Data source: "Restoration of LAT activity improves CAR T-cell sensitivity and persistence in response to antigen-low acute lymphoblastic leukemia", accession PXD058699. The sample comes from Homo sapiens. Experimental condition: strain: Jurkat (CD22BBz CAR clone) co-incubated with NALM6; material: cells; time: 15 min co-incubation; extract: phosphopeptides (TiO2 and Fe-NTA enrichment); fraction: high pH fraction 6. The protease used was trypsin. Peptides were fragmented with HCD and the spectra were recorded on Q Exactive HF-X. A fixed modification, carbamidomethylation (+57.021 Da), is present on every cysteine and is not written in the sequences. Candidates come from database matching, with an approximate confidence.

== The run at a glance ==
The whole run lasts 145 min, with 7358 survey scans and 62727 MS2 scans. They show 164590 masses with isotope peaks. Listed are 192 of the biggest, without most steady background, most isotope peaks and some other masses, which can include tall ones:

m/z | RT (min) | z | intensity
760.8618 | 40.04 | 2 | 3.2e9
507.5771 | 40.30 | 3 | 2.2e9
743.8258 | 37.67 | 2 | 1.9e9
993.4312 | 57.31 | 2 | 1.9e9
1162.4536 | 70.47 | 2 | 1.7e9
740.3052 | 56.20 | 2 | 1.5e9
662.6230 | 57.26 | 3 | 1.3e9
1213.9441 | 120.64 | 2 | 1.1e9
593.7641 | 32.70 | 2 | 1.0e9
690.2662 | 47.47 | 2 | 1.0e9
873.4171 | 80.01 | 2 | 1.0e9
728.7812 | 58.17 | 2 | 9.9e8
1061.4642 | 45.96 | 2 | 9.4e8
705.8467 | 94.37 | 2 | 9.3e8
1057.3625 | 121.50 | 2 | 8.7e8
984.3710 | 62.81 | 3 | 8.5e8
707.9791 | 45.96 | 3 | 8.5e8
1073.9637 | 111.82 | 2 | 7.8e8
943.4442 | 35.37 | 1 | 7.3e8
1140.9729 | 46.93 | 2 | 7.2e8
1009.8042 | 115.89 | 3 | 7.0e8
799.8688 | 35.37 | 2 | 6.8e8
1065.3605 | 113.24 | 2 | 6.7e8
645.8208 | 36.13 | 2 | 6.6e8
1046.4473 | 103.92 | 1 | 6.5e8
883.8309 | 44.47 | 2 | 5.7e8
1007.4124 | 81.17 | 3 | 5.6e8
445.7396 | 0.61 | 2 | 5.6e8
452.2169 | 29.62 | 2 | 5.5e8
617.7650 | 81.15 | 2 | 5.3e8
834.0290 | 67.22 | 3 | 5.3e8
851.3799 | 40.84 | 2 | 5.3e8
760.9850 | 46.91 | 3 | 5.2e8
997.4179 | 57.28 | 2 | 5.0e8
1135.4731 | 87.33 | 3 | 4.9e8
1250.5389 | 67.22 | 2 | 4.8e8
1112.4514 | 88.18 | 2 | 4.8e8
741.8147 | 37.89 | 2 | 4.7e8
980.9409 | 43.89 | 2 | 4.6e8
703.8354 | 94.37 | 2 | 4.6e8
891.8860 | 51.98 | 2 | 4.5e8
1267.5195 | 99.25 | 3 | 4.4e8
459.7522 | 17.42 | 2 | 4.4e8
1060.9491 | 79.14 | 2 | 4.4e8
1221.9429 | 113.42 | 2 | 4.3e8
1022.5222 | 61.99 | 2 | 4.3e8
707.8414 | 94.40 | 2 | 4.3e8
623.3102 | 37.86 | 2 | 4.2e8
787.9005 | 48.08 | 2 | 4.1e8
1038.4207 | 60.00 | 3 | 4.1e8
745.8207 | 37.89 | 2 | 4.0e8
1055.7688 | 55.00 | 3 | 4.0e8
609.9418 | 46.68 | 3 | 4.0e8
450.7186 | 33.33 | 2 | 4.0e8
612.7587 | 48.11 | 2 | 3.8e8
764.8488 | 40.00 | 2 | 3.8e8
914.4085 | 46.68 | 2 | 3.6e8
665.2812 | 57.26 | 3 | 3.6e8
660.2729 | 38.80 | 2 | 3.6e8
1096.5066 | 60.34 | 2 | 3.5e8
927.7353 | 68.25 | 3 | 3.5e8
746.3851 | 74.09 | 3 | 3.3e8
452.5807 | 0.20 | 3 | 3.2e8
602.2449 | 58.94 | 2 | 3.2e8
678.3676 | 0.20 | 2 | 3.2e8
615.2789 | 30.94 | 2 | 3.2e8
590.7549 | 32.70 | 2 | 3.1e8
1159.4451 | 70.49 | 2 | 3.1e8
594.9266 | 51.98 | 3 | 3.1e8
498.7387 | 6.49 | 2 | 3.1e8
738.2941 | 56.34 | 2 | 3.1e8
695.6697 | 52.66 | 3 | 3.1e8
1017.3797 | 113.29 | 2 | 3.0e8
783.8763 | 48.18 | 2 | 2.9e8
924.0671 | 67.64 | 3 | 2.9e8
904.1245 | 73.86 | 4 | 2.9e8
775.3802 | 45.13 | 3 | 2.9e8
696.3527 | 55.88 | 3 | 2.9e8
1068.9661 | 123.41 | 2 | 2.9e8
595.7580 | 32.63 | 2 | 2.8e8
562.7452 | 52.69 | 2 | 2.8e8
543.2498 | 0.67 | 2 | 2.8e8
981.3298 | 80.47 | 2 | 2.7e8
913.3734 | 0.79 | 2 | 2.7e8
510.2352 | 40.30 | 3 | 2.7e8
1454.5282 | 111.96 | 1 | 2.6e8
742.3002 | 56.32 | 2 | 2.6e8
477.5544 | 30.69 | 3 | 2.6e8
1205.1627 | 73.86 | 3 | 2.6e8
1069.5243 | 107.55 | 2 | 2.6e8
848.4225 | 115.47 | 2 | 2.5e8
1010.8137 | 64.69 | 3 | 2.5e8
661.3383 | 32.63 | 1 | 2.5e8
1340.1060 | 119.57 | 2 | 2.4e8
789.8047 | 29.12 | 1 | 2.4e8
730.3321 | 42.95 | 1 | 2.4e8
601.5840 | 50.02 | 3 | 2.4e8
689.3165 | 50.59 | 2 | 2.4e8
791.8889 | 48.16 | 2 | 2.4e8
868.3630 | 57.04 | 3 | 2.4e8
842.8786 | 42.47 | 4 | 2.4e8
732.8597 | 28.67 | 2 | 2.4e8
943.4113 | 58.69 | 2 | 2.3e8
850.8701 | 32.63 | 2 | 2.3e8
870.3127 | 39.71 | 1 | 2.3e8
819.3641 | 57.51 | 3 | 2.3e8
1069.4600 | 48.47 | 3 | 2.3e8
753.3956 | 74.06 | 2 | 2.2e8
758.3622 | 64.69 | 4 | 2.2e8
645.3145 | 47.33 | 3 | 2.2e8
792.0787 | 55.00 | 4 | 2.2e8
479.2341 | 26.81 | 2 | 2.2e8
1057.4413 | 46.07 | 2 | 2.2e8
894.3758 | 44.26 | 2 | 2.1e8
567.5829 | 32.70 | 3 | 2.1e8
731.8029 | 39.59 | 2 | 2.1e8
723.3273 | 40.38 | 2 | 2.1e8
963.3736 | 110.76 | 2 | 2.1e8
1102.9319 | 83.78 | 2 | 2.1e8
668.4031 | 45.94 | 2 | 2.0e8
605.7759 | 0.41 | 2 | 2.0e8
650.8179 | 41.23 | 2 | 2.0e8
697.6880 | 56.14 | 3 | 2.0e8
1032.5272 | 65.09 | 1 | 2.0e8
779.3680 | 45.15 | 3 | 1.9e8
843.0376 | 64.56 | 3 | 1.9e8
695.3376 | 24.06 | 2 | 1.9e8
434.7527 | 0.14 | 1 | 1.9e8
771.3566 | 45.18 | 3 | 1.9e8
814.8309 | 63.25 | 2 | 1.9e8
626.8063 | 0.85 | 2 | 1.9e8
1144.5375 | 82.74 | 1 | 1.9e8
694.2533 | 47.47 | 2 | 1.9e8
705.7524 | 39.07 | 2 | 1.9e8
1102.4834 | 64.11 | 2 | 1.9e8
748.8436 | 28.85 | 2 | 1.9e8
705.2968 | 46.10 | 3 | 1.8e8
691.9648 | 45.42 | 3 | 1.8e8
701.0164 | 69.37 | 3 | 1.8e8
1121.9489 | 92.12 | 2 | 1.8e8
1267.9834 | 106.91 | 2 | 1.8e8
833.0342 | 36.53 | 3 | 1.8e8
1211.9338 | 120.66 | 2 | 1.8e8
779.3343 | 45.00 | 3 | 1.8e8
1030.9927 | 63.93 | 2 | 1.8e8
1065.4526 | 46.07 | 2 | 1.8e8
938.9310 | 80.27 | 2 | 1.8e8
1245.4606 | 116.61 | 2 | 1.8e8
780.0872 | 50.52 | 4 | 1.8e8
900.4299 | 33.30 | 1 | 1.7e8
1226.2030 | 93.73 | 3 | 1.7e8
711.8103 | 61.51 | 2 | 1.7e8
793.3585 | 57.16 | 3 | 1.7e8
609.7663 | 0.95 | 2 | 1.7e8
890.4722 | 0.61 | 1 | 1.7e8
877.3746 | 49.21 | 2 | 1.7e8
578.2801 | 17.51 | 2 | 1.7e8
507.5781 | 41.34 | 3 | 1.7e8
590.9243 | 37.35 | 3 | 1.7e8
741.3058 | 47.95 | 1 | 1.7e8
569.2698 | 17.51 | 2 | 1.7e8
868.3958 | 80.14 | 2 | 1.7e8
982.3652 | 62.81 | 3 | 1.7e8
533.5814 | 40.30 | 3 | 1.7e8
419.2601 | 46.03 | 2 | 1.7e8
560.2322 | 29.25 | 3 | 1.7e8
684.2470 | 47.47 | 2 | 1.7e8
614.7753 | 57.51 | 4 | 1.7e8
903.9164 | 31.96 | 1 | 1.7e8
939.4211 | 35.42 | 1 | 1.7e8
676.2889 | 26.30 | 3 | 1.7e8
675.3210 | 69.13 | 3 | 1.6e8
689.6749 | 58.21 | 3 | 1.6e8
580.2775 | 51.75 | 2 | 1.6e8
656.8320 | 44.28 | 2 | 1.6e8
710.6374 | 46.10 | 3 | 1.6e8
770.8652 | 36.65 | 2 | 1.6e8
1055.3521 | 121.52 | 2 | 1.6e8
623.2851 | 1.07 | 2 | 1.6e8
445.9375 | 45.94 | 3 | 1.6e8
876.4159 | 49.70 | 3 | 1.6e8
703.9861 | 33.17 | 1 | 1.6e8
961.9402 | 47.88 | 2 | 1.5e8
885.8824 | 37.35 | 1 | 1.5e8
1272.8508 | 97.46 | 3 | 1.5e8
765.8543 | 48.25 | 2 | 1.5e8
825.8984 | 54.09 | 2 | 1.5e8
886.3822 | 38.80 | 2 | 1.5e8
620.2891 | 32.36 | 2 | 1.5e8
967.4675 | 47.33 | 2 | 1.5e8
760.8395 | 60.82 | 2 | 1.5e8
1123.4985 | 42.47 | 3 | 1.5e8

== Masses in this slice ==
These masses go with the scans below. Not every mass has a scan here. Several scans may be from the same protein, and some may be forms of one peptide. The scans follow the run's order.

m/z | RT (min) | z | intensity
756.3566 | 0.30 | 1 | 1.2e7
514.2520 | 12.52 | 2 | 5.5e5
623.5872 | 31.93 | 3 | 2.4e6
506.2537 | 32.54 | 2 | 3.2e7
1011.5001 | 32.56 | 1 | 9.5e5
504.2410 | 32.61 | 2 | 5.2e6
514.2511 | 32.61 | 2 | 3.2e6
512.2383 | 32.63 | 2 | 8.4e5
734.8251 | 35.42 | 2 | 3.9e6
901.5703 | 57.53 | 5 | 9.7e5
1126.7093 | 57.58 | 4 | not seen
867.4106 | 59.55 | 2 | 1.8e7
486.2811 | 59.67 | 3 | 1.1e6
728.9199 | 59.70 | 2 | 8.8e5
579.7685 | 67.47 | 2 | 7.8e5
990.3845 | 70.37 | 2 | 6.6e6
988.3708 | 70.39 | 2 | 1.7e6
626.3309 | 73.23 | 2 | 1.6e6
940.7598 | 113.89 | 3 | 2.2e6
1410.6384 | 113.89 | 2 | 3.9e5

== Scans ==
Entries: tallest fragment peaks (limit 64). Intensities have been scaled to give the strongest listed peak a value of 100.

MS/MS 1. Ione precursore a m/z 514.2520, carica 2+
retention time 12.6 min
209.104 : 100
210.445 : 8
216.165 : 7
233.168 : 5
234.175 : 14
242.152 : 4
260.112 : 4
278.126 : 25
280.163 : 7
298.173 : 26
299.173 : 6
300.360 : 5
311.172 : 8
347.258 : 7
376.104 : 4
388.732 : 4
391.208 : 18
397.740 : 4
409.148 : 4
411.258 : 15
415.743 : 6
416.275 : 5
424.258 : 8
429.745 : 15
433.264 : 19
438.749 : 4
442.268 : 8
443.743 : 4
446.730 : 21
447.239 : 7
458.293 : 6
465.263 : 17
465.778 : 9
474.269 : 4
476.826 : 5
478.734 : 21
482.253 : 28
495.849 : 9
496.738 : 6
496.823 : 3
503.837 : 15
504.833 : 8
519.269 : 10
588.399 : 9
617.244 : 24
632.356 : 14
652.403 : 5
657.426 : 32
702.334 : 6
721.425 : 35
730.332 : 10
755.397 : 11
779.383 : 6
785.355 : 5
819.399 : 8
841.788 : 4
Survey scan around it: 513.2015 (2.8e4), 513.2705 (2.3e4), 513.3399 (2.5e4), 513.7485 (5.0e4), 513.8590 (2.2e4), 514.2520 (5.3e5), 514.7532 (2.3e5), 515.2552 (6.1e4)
Assignment: AHS(ph)IQIM(ox)K(+4)
Estimated probability: 99%
Source protein: Large ribosomal subunit protein eL20 (RPL18A, Q02543)
Labelled peaks:
b2	209.10
y2-CH4SO	234.18
int(IQ)	242.15
b3-H3PO4	278.13
y2-H2O	280.16
y2	298.17
y3-CH4SO	347.26
b3	376.10
b4-H3PO4	391.21
int(S(ph)IQ)	409.15
y3	411.26
y7-H3PO4^2	429.75
precursor-H3PO4^2	465.26
y7^2	478.73
precursor-CH4SO^2	482.25
b5-H3PO4	519.27
y5-CH4SO	588.40
b5	617.24
b6-H3PO4	632.36
y5	652.40
a6	702.33
y6-H3PO4	721.43
b6	730.33
y6-CH4SO	755.40
b7-H3PO4	779.38
y6	819.40

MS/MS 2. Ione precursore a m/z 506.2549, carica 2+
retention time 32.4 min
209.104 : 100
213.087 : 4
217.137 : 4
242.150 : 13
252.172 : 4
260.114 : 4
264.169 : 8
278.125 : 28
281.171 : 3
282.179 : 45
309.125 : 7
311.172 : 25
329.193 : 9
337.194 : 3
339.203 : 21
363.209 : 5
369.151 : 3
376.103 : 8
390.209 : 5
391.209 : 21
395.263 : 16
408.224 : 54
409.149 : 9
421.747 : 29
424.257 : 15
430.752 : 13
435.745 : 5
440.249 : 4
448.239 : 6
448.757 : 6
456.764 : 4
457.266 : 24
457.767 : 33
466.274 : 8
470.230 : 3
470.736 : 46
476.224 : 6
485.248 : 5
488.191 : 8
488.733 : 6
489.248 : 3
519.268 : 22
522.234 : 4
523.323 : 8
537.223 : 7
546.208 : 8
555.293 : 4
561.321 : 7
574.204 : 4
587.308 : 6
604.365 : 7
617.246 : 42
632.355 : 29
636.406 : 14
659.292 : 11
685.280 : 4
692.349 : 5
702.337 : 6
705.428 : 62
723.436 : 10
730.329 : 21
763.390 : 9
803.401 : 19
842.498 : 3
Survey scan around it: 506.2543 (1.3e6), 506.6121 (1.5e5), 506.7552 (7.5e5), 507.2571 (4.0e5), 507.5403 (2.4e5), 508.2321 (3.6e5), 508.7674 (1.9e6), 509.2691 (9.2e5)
Against scan 1, the neutral mass is about 15.99 Da lighter. Recurring here: that scan's b2, b3, b5 and b6. Shifted by that mass, divided by the ion's charge: scan 1's y2 to 282.18, y3 to 395.26, y5 to 636.41, y6 to 803.40, y7^2 to 470.74.
Assignment: AHS(ph)IQIMK(+4)
Estimated probability: 99%
Source protein: Large ribosomal subunit protein eL20 (RPL18A, Q02543)
Labelled peaks:
b2	209.10
int(IQ)	242.15
y2-H2O	264.17
b3-H3PO4	278.13
y2	282.18
b5^2	309.13
b3	376.10
b4-H3PO4	391.21
y3	395.26
int(S(ph)IQ)	409.15
y7-H3PO4^2	421.75
precursor-H3PO4^2	457.27
y7^2	470.74
b5-H3PO4	519.27
int(S(ph)IQI)	522.23
y4	523.32
int(HS(ph)IQ)	546.21
b5	617.25
b6-H3PO4	632.36
y5	636.41
a6	702.34
y6-H3PO4	705.43
b6	730.33
b7-H3PO4	763.39
y6	803.40

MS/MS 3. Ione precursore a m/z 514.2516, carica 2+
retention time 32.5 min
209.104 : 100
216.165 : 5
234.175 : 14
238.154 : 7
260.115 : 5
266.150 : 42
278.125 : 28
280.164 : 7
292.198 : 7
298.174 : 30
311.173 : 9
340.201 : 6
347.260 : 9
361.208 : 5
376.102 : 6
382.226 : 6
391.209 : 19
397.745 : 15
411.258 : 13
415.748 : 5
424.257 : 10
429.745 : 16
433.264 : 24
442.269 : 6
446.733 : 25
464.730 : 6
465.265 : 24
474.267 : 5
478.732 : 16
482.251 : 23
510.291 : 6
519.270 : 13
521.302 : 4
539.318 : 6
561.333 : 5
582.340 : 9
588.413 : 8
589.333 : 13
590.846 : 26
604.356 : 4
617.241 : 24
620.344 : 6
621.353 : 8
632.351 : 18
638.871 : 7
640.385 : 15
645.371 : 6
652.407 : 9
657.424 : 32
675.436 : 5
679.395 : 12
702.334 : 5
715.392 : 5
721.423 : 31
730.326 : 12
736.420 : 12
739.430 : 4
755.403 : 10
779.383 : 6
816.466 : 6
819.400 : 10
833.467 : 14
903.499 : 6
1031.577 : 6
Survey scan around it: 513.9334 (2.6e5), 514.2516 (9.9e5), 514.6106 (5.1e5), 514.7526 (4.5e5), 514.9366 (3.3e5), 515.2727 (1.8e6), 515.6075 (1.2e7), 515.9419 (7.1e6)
The same precursor as scan 1, but 20 min later. Shared peaks include that scan's b3, b5, b6, y2, y3, y5, y6 and y7^2.
Assignment: AHS(ph)IQIM(ox)K(+4)
Estimated probability: 99%
Source protein: Large ribosomal subunit protein eL20 (RPL18A, Q02543)
Labelled peaks:
b2	209.10
y2-CH4SO	234.18
b3-H3PO4	278.13
y2-H2O	280.16
y2	298.17
y3-CH4SO	347.26
b3	376.10
b4-H3PO4	391.21
y3	411.26
y7-H3PO4^2	429.75
y7-CH4SO^2	446.73
precursor-H3PO4^2	465.27
y7^2	478.73
precursor-CH4SO^2	482.25
b5-H3PO4	519.27
y4-H2O	521.30
y4	539.32
b5	617.24
b6-H3PO4	632.35
y5	652.41
a6	702.33
y6-H3PO4	721.42
b6	730.33
y6-CH4SO	755.40
b7-H3PO4	779.38
y6	819.40

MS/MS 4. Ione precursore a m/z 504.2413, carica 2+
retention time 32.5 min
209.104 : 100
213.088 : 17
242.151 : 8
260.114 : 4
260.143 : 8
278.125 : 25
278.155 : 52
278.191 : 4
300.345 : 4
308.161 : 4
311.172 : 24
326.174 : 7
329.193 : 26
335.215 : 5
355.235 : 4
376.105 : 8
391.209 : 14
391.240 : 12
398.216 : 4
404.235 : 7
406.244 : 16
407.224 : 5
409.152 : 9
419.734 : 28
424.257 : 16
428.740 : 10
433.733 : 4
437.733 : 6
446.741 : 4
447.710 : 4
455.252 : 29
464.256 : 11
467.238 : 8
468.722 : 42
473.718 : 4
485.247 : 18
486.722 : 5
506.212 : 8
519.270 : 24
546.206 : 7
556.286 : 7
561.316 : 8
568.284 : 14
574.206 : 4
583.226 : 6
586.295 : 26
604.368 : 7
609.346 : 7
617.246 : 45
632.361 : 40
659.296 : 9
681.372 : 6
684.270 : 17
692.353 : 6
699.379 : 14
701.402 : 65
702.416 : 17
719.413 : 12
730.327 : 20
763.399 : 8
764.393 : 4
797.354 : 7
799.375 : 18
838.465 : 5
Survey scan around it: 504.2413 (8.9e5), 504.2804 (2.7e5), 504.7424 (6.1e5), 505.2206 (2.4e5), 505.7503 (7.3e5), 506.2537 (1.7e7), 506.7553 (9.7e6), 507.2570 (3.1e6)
Relative to scan 2, this peptide measures about 4.03 Da lighter. Recurring here: scan 2's b2, b3, b5 and b6. Shifted by that mass, divided by the ion's charge: that scan's y2 to 278.16, y3 to 391.24, y6 to 799.38, y7^2 to 468.72.
Assignment: AHS(ph)IQIMK
Estimated probability: 99%
Source protein: Large ribosomal subunit protein eL20 (RPL18A, Q02543)
Labelled peaks:
b2	209.10
int(IQ)	242.15
y2-H2O	260.14
b3-H3PO4	278.13
y2	278.16
int(IQI)	355.24
b3	376.11
b4-H3PO4	391.21
y3	391.24
int(S(ph)IQ)	409.15
y7-H3PO4^2	419.73
precursor-H3PO4^2	455.25
y7^2	468.72
b5-H3PO4	519.27
int(HS(ph)IQ)	546.21
b5	617.25
b6-H3PO4	632.36
y6-H3PO4	701.40
b6	730.33
b7-H3PO4	763.40
y6	799.38
y7-H3PO4	838.47

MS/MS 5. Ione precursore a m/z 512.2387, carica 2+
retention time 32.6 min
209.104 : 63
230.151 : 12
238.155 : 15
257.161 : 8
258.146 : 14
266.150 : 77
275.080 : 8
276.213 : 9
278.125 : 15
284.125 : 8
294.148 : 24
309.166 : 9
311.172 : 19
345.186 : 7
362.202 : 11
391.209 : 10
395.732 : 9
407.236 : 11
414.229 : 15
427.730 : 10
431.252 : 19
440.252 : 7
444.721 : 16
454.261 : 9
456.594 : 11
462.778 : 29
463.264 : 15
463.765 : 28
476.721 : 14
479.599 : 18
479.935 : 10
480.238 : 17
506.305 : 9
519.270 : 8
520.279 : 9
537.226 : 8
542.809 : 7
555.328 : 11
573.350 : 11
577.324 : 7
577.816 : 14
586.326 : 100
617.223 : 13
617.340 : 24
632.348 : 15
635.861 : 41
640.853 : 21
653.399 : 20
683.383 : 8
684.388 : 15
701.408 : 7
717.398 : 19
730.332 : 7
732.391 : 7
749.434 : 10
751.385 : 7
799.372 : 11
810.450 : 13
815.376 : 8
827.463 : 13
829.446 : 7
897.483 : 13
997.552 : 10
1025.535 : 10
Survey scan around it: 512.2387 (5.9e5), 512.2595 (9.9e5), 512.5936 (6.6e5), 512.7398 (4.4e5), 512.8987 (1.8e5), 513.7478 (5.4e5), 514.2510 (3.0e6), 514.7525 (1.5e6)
Relative to scan 3, this peptide measures about 4.03 Da lighter. Recurring here: scan 3's b2 and b6. Moved by the same mass, divided by the ion's charge: that scan's y2 to 294.15, y3 to 407.24, y6 to 815.38, y7^2 to 476.72.
Assignment: AHS(ph)IQIM(ox)K
Estimated probability: 99%
Source protein: Large ribosomal subunit protein eL20 (RPL18A, Q02543)
Labelled peaks:
b2	209.10
y2-CH4SO	230.15
b3-H3PO4	278.13
y2	294.15
b4-H3PO4	391.21
y3	407.24
y7-H3PO4^2	427.73
y7-CH4SO^2	444.72
y7^2	476.72
precursor-CH4SO^2	480.24
b5-H3PO4	519.27
b6-H3PO4	632.35
y6-H3PO4	717.40
b6	730.33
y6	815.38

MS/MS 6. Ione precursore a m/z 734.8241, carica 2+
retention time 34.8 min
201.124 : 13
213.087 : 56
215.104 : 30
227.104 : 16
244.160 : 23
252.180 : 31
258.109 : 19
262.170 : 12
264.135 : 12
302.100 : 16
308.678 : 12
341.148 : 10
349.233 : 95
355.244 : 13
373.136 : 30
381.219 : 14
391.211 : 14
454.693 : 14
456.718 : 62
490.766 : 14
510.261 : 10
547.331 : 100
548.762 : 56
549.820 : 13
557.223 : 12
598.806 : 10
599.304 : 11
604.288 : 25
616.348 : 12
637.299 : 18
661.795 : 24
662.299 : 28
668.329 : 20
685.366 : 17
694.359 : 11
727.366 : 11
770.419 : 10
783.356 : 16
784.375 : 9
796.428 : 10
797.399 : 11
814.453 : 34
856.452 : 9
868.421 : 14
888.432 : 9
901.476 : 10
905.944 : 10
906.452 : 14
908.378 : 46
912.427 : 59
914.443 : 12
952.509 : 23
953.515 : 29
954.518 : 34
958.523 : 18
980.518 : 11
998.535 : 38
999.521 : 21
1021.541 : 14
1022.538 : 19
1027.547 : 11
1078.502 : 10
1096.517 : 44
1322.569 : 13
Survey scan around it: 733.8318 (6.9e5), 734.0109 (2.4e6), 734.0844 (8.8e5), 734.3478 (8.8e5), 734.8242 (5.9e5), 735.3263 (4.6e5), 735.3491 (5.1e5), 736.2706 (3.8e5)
Assignment: ADADPSPTS(ph)PPTAR(+6)
Estimated probability: 80%
Also possible: anything else [20%]
Source protein: Uridine-cytidine kinase-like 1 (UCKL1, Q9NWZ5), if the peptide is right
Labelled peaks:
y2	252.18
b3	258.11
int(DAD)	302.10
b4	373.14
y8^2	456.72
y5	547.33
y10^2	548.76
b6	557.22
y6-H3PO4	616.35
y8-H3PO4	814.45
y8	912.43
y10-H3PO4	998.54
y10-H2O	1078.50
y10	1096.52

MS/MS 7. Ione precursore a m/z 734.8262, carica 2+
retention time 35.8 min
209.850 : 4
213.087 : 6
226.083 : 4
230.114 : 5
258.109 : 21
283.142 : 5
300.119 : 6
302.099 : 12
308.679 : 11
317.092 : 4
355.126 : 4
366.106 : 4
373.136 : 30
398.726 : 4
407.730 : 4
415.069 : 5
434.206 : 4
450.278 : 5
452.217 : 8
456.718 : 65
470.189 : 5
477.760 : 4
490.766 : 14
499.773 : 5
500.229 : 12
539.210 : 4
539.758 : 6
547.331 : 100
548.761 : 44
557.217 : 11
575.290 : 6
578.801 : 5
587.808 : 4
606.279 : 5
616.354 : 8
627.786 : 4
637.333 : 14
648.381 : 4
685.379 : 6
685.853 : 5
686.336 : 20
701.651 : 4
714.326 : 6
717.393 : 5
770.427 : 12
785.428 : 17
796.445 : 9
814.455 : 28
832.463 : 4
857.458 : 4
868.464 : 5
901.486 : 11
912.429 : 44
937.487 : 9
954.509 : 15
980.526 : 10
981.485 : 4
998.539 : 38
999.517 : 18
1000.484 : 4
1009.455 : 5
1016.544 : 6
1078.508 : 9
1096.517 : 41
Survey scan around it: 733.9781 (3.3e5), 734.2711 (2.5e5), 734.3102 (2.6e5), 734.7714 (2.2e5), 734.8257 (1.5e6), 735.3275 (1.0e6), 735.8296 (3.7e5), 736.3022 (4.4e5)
Assignment: ADADPSPTS(ph)PPTAR(+6)
Estimated probability: 99%
Source protein: Uridine-cytidine kinase-like 1 (UCKL1, Q9NWZ5)
Labelled peaks:
int(DP)	213.09
a3	230.11
b3	258.11
int(DPS)	300.12
int(DAD)	302.10
b4-H2O	355.13
int(PTS(ph))	366.11
b4	373.14
y8-H3PO4^2	407.73
y4	450.28
y8^2	456.72
b5	470.19
y10-H3PO4^2	499.77
y9^2	500.23
b6-H2O	539.21
y10-H2O^2	539.76
y5	547.33
y10^2	548.76
b6	557.22
y11^2	606.28
y6-H3PO4	616.35
y6	714.33
y7-H3PO4	717.39
y8-H3PO4	814.46
y9-H3PO4	901.49
y8	912.43
y10-H3PO4	998.54
y10-H2O	1078.51
y10	1096.52

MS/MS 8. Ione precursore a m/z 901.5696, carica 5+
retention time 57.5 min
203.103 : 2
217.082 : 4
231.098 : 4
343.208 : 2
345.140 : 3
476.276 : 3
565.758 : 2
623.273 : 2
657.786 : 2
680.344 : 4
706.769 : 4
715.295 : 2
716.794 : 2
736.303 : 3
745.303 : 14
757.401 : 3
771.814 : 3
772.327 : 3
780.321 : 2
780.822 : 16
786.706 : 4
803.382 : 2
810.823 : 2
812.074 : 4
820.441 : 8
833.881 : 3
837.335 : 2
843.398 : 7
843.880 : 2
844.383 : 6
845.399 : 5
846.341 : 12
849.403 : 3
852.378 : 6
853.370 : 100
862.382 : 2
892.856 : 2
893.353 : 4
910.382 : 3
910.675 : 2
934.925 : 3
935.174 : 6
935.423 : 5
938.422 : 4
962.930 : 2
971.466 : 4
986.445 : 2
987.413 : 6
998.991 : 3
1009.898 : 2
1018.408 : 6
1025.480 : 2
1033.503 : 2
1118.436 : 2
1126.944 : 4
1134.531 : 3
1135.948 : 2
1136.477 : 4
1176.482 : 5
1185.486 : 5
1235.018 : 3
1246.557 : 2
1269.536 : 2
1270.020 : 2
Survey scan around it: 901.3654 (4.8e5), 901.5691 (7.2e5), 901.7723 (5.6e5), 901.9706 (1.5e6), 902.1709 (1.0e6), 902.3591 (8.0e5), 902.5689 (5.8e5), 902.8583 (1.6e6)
Assignment: DK(+4)EETELDSEEEQPS(ph)HDTSVVSEQMAGSEDDHEEDSHTK(+4)
Estimated probability: 25%
Also possible: DK(+4)EETELDS(ph)EEEQPSHDTSVVSEQMAGSEDDHEEDSHTK(+4) [25%]; DK(+4)EETELDSEEEQPSHDTS(ph)VVSEQMAGSEDDHEEDSHTK(+4) [15%]; DK(+4)EET(ph)ELDSEEEQPSHDTSVVSEQMAGSEDDHEEDSHTK(+4) [10%]; anything else [25%]
The fragments leave the site open.
Source protein: Histone acetyltransferase KAT6A (KAT6A, Q92794), if the peptide is right
Labelled peaks for the first candidate:
int(SEQ)	345.14
y4	476.28
y12^2	716.79
y13-H2O^2	736.30
y13^2	745.30
y14-H2O^2	771.81
y14^2	780.82
y15-H2O^2	837.34
y15^2	846.34
b7	849.40
y16^2	910.38
y8	986.45
y18-NH3^2	1009.90
y18^2	1018.41
b19-H2O^2	1126.94
b19^2	1135.95
b20-H3PO4^2	1136.48
b20-H2O^2	1176.48
b20^2	1185.49
b21^2	1235.02
b22-H2O^2	1269.54
b22-NH3^2	1270.02

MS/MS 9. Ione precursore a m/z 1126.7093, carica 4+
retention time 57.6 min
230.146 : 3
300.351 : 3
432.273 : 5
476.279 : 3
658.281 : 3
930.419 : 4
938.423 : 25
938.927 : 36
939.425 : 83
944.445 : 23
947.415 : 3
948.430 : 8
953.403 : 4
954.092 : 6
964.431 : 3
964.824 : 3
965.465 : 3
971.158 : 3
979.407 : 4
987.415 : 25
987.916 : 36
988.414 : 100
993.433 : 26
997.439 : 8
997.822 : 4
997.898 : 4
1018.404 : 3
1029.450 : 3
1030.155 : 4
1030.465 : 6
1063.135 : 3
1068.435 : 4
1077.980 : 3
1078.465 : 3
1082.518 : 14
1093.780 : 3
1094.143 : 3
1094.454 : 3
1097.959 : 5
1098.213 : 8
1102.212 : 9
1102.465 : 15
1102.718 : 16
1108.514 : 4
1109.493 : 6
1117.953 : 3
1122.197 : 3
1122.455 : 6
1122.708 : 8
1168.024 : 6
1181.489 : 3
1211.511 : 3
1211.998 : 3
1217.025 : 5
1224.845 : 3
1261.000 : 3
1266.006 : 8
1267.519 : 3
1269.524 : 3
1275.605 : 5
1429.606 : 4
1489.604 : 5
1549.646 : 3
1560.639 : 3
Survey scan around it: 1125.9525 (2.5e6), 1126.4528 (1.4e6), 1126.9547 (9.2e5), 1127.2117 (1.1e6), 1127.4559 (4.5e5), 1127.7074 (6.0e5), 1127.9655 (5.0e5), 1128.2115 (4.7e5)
Assignment: DK(+4)EETELDS(ph)EEEQPSHDTSVVSEQMAGSEDDHEEDSHTK(+4)
Estimated probability: 40%
Also possible: DK(+4)EETELDSEEEQPS(ph)HDTSVVSEQMAGSEDDHEEDSHTK(+4) [10%]; DK(+4)EETELDSEEEQPSHDTS(ph)VVSEQMAGSEDDHEEDSHTK(+4) [5%]; anything else [45%]
The fragments leave the site open.
Source protein: Histone acetyltransferase KAT6A (KAT6A, Q92794), if the peptide is right
Labelled peaks for the first candidate:
b2-H2O	230.15
y4	476.28
b8-NH3	947.42
y26^3	953.40
b8	964.43
y18^2	1018.40
y38^4	1097.96
y38^4 13C	1098.21
precursor-H3PO4^4	1102.21
precursor-H3PO4^4 13C	1102.47
precursor-H3PO4^4 13C2	1102.72
precursor-H2O^4	1122.20
precursor-NH3^4	1122.46
precursor-NH3^4 13C	1122.71
y22^2	1211.51
b22-H2O^2	1269.52
y26^2	1429.61
y13	1489.60
y28-NH3^2	1549.65
y14	1560.64

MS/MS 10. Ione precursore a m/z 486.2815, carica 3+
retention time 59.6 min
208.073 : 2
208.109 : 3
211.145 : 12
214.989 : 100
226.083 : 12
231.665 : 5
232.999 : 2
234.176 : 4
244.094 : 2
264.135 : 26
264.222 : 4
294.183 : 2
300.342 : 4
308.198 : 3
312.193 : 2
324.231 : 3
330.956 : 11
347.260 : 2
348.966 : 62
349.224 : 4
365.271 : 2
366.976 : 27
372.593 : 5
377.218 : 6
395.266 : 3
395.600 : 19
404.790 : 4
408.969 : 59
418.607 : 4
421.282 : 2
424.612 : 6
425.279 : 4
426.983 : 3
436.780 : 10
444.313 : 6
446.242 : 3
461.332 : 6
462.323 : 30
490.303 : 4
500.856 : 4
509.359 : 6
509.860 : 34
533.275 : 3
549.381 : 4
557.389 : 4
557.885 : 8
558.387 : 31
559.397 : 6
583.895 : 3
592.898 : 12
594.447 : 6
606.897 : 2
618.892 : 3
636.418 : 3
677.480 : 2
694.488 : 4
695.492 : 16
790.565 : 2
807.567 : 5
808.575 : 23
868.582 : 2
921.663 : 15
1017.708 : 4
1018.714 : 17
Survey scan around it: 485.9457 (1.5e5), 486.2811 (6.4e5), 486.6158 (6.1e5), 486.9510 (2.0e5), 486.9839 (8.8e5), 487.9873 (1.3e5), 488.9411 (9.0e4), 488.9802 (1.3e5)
Assignment: SSS(ph)PPILTK(+4)PTLK(+4)
Estimated probability: 95%
Source protein: Histone acetyltransferase KAT6A (KAT6A, Q92794)
Labelled peaks:
y4^2	231.67
b3-H3PO4	244.09
y2	264.22
int(PTL-H2O)	294.18
int(PPI)	308.20
int(PTL)	312.19
int(PIL)	324.23
y3-H2O	347.26
y3	365.27
y10^3	372.59
y7^2	404.79
int(PPIL)	421.28
int(PILT)	425.28
y4-H2O	444.31
y8^2	461.33
y4	462.32
y9-H2O^2	500.86
y9^2	509.86
y10-H2O^2	549.38
y10^2	558.39
y11-H3PO4^2	592.90
y5	594.45
y12-H3PO4^2	636.42
y6-H2O	677.48
y6	695.49
y7-H2O	790.57
y7	808.58
y8	921.66
y9	1018.71

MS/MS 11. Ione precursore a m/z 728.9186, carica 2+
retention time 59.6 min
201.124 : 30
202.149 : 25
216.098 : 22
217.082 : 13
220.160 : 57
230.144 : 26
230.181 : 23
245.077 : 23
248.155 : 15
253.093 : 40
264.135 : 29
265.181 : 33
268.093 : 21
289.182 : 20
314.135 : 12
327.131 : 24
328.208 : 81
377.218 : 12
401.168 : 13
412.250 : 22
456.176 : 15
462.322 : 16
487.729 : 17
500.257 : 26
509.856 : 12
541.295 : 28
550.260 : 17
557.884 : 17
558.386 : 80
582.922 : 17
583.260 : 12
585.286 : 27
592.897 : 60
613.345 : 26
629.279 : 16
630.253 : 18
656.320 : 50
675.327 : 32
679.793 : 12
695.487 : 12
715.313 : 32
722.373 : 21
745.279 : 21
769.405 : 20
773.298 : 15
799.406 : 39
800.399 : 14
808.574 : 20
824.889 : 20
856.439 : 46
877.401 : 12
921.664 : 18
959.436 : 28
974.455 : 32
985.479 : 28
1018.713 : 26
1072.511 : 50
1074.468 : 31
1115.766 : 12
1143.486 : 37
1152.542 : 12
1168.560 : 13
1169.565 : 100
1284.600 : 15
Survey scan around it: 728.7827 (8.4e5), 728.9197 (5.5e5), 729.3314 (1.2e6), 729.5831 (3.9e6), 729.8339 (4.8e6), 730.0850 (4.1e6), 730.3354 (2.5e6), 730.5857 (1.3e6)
Same neutral mass as scan 10, in a different charge state and at about the same time. Recurring here: that scan's y4, y6, y7, y8, y9, y9^2 and y10^2.
Assignment: SSS(ph)PPILTK(+4)PTLK(+4)
Estimated probability: 75%
Also possible: S(ph)SSPPILTK(+4)PTLK(+4) [5%]; anything else [20%]
The fragments leave the site open.
Source protein: Histone acetyltransferase KAT6A (KAT6A, Q92794)
Labelled peaks for the first candidate:
y4	462.32
y9^2	509.86
y10^2	558.39
y11-H3PO4^2	592.90
y6	695.49
y7	808.57
y8	921.66
y9	1018.71
y10	1115.77

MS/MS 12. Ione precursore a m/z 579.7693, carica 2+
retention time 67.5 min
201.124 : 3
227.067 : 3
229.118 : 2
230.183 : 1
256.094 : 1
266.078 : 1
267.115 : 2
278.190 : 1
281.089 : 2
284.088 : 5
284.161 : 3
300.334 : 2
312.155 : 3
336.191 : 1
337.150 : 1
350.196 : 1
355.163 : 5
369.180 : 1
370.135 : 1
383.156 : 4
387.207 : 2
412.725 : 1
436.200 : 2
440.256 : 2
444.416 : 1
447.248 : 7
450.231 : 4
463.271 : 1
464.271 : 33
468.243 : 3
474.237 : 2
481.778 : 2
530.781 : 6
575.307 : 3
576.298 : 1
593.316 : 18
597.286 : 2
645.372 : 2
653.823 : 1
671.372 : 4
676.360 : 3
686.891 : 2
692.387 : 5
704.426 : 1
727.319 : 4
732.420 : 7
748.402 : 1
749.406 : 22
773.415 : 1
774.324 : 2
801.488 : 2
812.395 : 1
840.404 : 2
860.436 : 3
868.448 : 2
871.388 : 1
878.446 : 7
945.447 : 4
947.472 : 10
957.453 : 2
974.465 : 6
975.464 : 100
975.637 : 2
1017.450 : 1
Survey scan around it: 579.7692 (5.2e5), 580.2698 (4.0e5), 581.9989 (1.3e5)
Assignment: LS(ph)EGVEPWR(+6)
Estimated probability: 99%
Source protein: Histone acetyltransferase KAT6A (KAT6A, Q92794)
Labelled peaks:
b2	281.09
b3-H3PO4	312.16
y2-NH3	350.20
b4-H3PO4	369.18
y3-NH3	447.25
y3	464.27
b5-H3PO4	468.24
y8-H3PO4^2	474.24
precursor-H3PO4^2	530.78
y4-H2O	575.31
y4	593.32
b6-H3PO4	597.29
y5	692.39
y6	749.41
y7-H2O	860.44
y7	878.45
y8-H3PO4	947.47

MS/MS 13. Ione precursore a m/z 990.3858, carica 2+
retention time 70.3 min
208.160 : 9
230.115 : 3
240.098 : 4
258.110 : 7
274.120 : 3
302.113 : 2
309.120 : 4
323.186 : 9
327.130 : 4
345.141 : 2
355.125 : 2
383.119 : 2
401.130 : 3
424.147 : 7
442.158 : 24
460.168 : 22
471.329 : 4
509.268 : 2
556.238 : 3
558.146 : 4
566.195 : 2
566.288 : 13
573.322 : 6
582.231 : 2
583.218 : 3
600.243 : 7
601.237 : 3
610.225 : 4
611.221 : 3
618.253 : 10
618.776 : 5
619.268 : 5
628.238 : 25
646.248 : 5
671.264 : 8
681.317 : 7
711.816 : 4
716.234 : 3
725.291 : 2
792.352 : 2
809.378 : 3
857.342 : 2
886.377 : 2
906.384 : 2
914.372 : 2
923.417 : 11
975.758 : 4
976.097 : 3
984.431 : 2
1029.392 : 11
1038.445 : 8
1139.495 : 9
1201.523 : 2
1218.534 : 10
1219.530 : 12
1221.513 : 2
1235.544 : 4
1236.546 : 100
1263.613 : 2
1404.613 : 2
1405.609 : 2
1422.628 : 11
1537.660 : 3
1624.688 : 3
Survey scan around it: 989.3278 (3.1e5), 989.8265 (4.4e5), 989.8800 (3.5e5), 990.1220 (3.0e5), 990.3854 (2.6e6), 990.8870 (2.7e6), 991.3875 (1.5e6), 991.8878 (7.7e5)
Assignment: SS(ph)TSDWPTDNQDGWDGK(+4)
Estimated probability: 40%
Also possible: S(ph)STSDWPTDNQDGWDGK(+4) [35%]; SST(ph)SDWPTDNQDGWDGK(+4) [20%]
The fragments leave the site open.
Source protein: Histone acetyltransferase KAT6A (KAT6A, Q92794)
Labelled peaks for the first candidate:
y2	208.16
b3-H3PO4	258.11
int(DW-CO)	274.12
int(DW)	302.11
y3	323.19
b4-H3PO4	345.14
b5-H3PO4	460.17
y4	509.27
int(PTDNQ)	556.24
b5	558.15
y5	566.29
y11^2	618.78
b6-H3PO4	646.25
int(PTDNQD)	671.26
y6	681.32
y12^2	711.82
y7-NH3	792.35
y7	809.38
y8-NH3	906.38
y8	923.42
y9	1038.45
y10	1139.50
y11-H2O	1218.53
y11-NH3	1219.53
y11	1236.55
y12-H2O	1404.61
y12-NH3	1405.61
y12	1422.63
y13	1537.66
y14	1624.69

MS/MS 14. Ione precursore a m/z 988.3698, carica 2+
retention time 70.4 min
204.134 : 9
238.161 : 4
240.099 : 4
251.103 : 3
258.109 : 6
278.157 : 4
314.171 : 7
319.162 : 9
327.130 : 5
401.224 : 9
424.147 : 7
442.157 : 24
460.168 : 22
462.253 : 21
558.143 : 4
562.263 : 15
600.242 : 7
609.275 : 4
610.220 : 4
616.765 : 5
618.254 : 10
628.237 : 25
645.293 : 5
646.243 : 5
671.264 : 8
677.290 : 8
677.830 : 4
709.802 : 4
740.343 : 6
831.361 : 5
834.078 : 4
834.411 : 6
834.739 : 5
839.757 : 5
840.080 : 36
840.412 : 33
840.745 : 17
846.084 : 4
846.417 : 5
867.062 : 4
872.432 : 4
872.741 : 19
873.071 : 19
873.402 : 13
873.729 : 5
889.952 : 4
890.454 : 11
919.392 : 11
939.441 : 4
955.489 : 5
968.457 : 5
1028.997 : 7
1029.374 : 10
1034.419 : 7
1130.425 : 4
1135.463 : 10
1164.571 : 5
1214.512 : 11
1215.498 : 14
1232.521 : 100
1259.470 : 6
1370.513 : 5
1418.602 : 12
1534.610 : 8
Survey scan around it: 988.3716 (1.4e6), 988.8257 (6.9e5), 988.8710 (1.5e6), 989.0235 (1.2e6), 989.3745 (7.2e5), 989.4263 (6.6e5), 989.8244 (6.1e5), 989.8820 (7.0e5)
Assignment: S(ph)STSDWPTDNQDGWDGK
Estimated probability: 35%
Also possible: SSTS(ph)DWPTDNQDGWDGK [30%]; SS(ph)TSDWPTDNQDGWDGK [20%]; SST(ph)SDWPTDNQDGWDGK [15%]
The fragments leave the site open.
Source protein: Histone acetyltransferase KAT6A (KAT6A, Q92794)
Labelled peaks for the first candidate:
y2	204.13
b3-H3PO4	258.11
y3	319.16
b5-H3PO4	460.17
b5	558.14
y5	562.26
y11^2	616.77
b6-H3PO4	646.24
int(PTDNQD)	671.26
y6	677.29
y12^2	709.80
y8	919.39
y9	1034.42
y10	1135.46
y11-H2O	1214.51
y11-NH3	1215.50
y11	1232.52
y12	1418.60

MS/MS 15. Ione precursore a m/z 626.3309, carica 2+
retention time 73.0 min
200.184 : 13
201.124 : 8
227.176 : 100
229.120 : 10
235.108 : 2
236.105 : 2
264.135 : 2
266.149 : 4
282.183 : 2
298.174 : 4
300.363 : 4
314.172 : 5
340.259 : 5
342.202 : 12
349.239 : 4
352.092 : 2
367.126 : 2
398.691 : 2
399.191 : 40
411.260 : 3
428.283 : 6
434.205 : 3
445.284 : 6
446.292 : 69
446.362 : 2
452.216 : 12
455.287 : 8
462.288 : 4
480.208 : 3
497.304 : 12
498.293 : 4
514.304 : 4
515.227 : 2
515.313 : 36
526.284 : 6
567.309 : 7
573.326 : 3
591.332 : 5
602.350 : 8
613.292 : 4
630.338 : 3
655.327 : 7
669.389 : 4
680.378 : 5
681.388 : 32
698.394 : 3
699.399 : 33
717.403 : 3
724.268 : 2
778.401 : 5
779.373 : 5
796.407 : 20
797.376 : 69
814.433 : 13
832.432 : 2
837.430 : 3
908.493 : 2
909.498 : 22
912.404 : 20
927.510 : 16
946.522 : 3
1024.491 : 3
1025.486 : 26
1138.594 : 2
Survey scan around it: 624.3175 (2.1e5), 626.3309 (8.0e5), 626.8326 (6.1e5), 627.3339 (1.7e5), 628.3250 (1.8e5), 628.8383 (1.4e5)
Assignment: LLLDPSS(ph)PPTK(+4)
Estimated probability: 98%
Source protein: Ragulator complex protein LAMTOR1 (LAMTOR1, Q6IAA8)
Labelled peaks:
int(LD-CO)	201.12
b2	227.18
int(LD)	229.12
b3	340.26
int(LLD)	342.20
y3	349.24
int(PSS(ph))	352.09
y7^2	399.19
y4-H2O	428.28
y4	446.29
b4	455.29
y5-H3PO4	515.31
y6-H3PO4	602.35
y5	613.29
y7-H3PO4	699.40
y7	797.38
y8-H3PO4	814.43
y8	912.40
y9-H3PO4	927.51
y9	1025.49

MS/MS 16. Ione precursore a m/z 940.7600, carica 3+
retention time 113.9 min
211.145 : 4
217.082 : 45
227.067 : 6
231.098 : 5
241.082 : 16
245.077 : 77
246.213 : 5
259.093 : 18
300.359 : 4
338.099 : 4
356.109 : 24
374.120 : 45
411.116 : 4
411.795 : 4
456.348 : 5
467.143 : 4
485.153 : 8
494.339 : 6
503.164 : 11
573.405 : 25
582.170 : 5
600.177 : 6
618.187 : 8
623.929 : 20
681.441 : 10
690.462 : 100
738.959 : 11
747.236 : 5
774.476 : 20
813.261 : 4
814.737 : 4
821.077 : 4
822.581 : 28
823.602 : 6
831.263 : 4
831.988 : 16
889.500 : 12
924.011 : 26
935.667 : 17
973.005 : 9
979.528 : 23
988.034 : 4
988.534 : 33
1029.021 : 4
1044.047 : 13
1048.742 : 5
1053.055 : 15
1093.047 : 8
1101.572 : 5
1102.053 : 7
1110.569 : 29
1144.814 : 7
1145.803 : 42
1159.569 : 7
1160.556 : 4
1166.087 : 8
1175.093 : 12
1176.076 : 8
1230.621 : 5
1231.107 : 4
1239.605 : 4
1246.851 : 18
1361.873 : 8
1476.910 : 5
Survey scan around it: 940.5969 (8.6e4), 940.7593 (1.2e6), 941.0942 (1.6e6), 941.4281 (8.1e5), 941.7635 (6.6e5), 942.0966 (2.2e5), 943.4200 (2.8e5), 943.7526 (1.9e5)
Assignment: DEEEDEES(ph)DDADDTPILK(+4)PVSLLR(+6)
Estimated probability: 99%
Source protein: Histone acetyltransferase KAT6A (KAT6A, Q92794)
Labelled peaks:
int(PI)	211.15
a2	217.08
b2-H2O	227.07
int(EE-CO)	231.10
int(EE-H2O)	241.08
b2	245.08
int(LK(+4))	246.21
int(EE)	259.09
b3-H2O	356.11
b3	374.12
y7^2	411.80
int(PILK(+4))	456.35
b4-H2O	485.15
y4	494.34
b4	503.16
y10^2	573.41
b5-H2O	600.18
b5	618.19
y11^2	623.93
y12^2	681.44
y6	690.46
y13^2	738.96
b6	747.24
y14^2	774.48
y7	822.58
y15^2	831.99
y16^2	889.50
y17-H3PO4^2	924.01
y8	935.67
y17^2	973.01
y18-H3PO4^2	988.53
y18-NH3^2	1029.02
y9	1048.74
y19-H3PO4^2	1053.06
y19-H2O^2	1093.05
y19^2	1102.05
y20-H3PO4^2	1110.57
y10	1145.80
y20^2	1159.57
y21-H3PO4^2	1175.09
y22-H3PO4^2	1239.61
y11	1246.85
y12	1361.87
y13	1476.91

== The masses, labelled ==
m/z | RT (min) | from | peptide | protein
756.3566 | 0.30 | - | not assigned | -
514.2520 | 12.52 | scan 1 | AHS(ph)IQIM(ox)K(+4) | RPL18A
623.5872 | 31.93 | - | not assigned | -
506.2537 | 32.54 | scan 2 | AHS(ph)IQIMK(+4) | RPL18A
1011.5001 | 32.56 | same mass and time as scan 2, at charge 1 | AHS(ph)IQIMK(+4) | RPL18A
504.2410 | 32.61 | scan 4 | AHS(ph)IQIMK | RPL18A
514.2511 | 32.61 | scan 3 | AHS(ph)IQIM(ox)K(+4) | RPL18A
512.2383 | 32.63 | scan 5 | AHS(ph)IQIM(ox)K | RPL18A
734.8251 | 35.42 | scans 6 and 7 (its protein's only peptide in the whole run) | ADADPSPTS(ph)PPTAR(+6) | UCKL1 (rests on one peptide)
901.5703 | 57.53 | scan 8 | DK(+4)EETELDSEEEQPS(ph)HDTSVVSEQMAGSEDDHEEDSHTK(+4) (only a guess) | KAT6A, if the peptide is right
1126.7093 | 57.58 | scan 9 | DK(+4)EETELDS(ph)EEEQPSHDTSVVSEQMAGSEDDHEEDSHTK(+4) (only a guess) | KAT6A, if the peptide is right
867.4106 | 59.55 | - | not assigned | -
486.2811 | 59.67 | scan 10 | SSS(ph)PPILTK(+4)PTLK(+4) | KAT6A
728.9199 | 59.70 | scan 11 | SSS(ph)PPILTK(+4)PTLK(+4) (site uncertain) | KAT6A
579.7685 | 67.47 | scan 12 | LS(ph)EGVEPWR(+6) | KAT6A
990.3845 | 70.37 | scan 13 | SS(ph)TSDWPTDNQDGWDGK(+4) (site uncertain) | KAT6A
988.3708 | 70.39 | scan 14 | S(ph)STSDWPTDNQDGWDGK (site uncertain) | KAT6A
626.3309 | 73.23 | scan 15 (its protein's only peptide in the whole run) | LLLDPSS(ph)PPTK(+4) | LAMTOR1 (rests on one peptide)
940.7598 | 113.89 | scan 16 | DEEEDEES(ph)DDADDTPILK(+4)PVSLLR(+6) | KAT6A
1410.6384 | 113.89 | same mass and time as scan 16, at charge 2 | DEEEDEES(ph)DDADDTPILK(+4)PVSLLR(+6) | KAT6A

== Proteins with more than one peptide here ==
- Scans 10, 11, 12, 13, 14 and 16: 4 peptides of Histone acetyltransferase KAT6A (KAT6A, Q92794). These scans cover residues 447-463, 940-948, 999-1011 and 1106-1129 of its 2004 residues. Scans 8 and 9 may belong here too.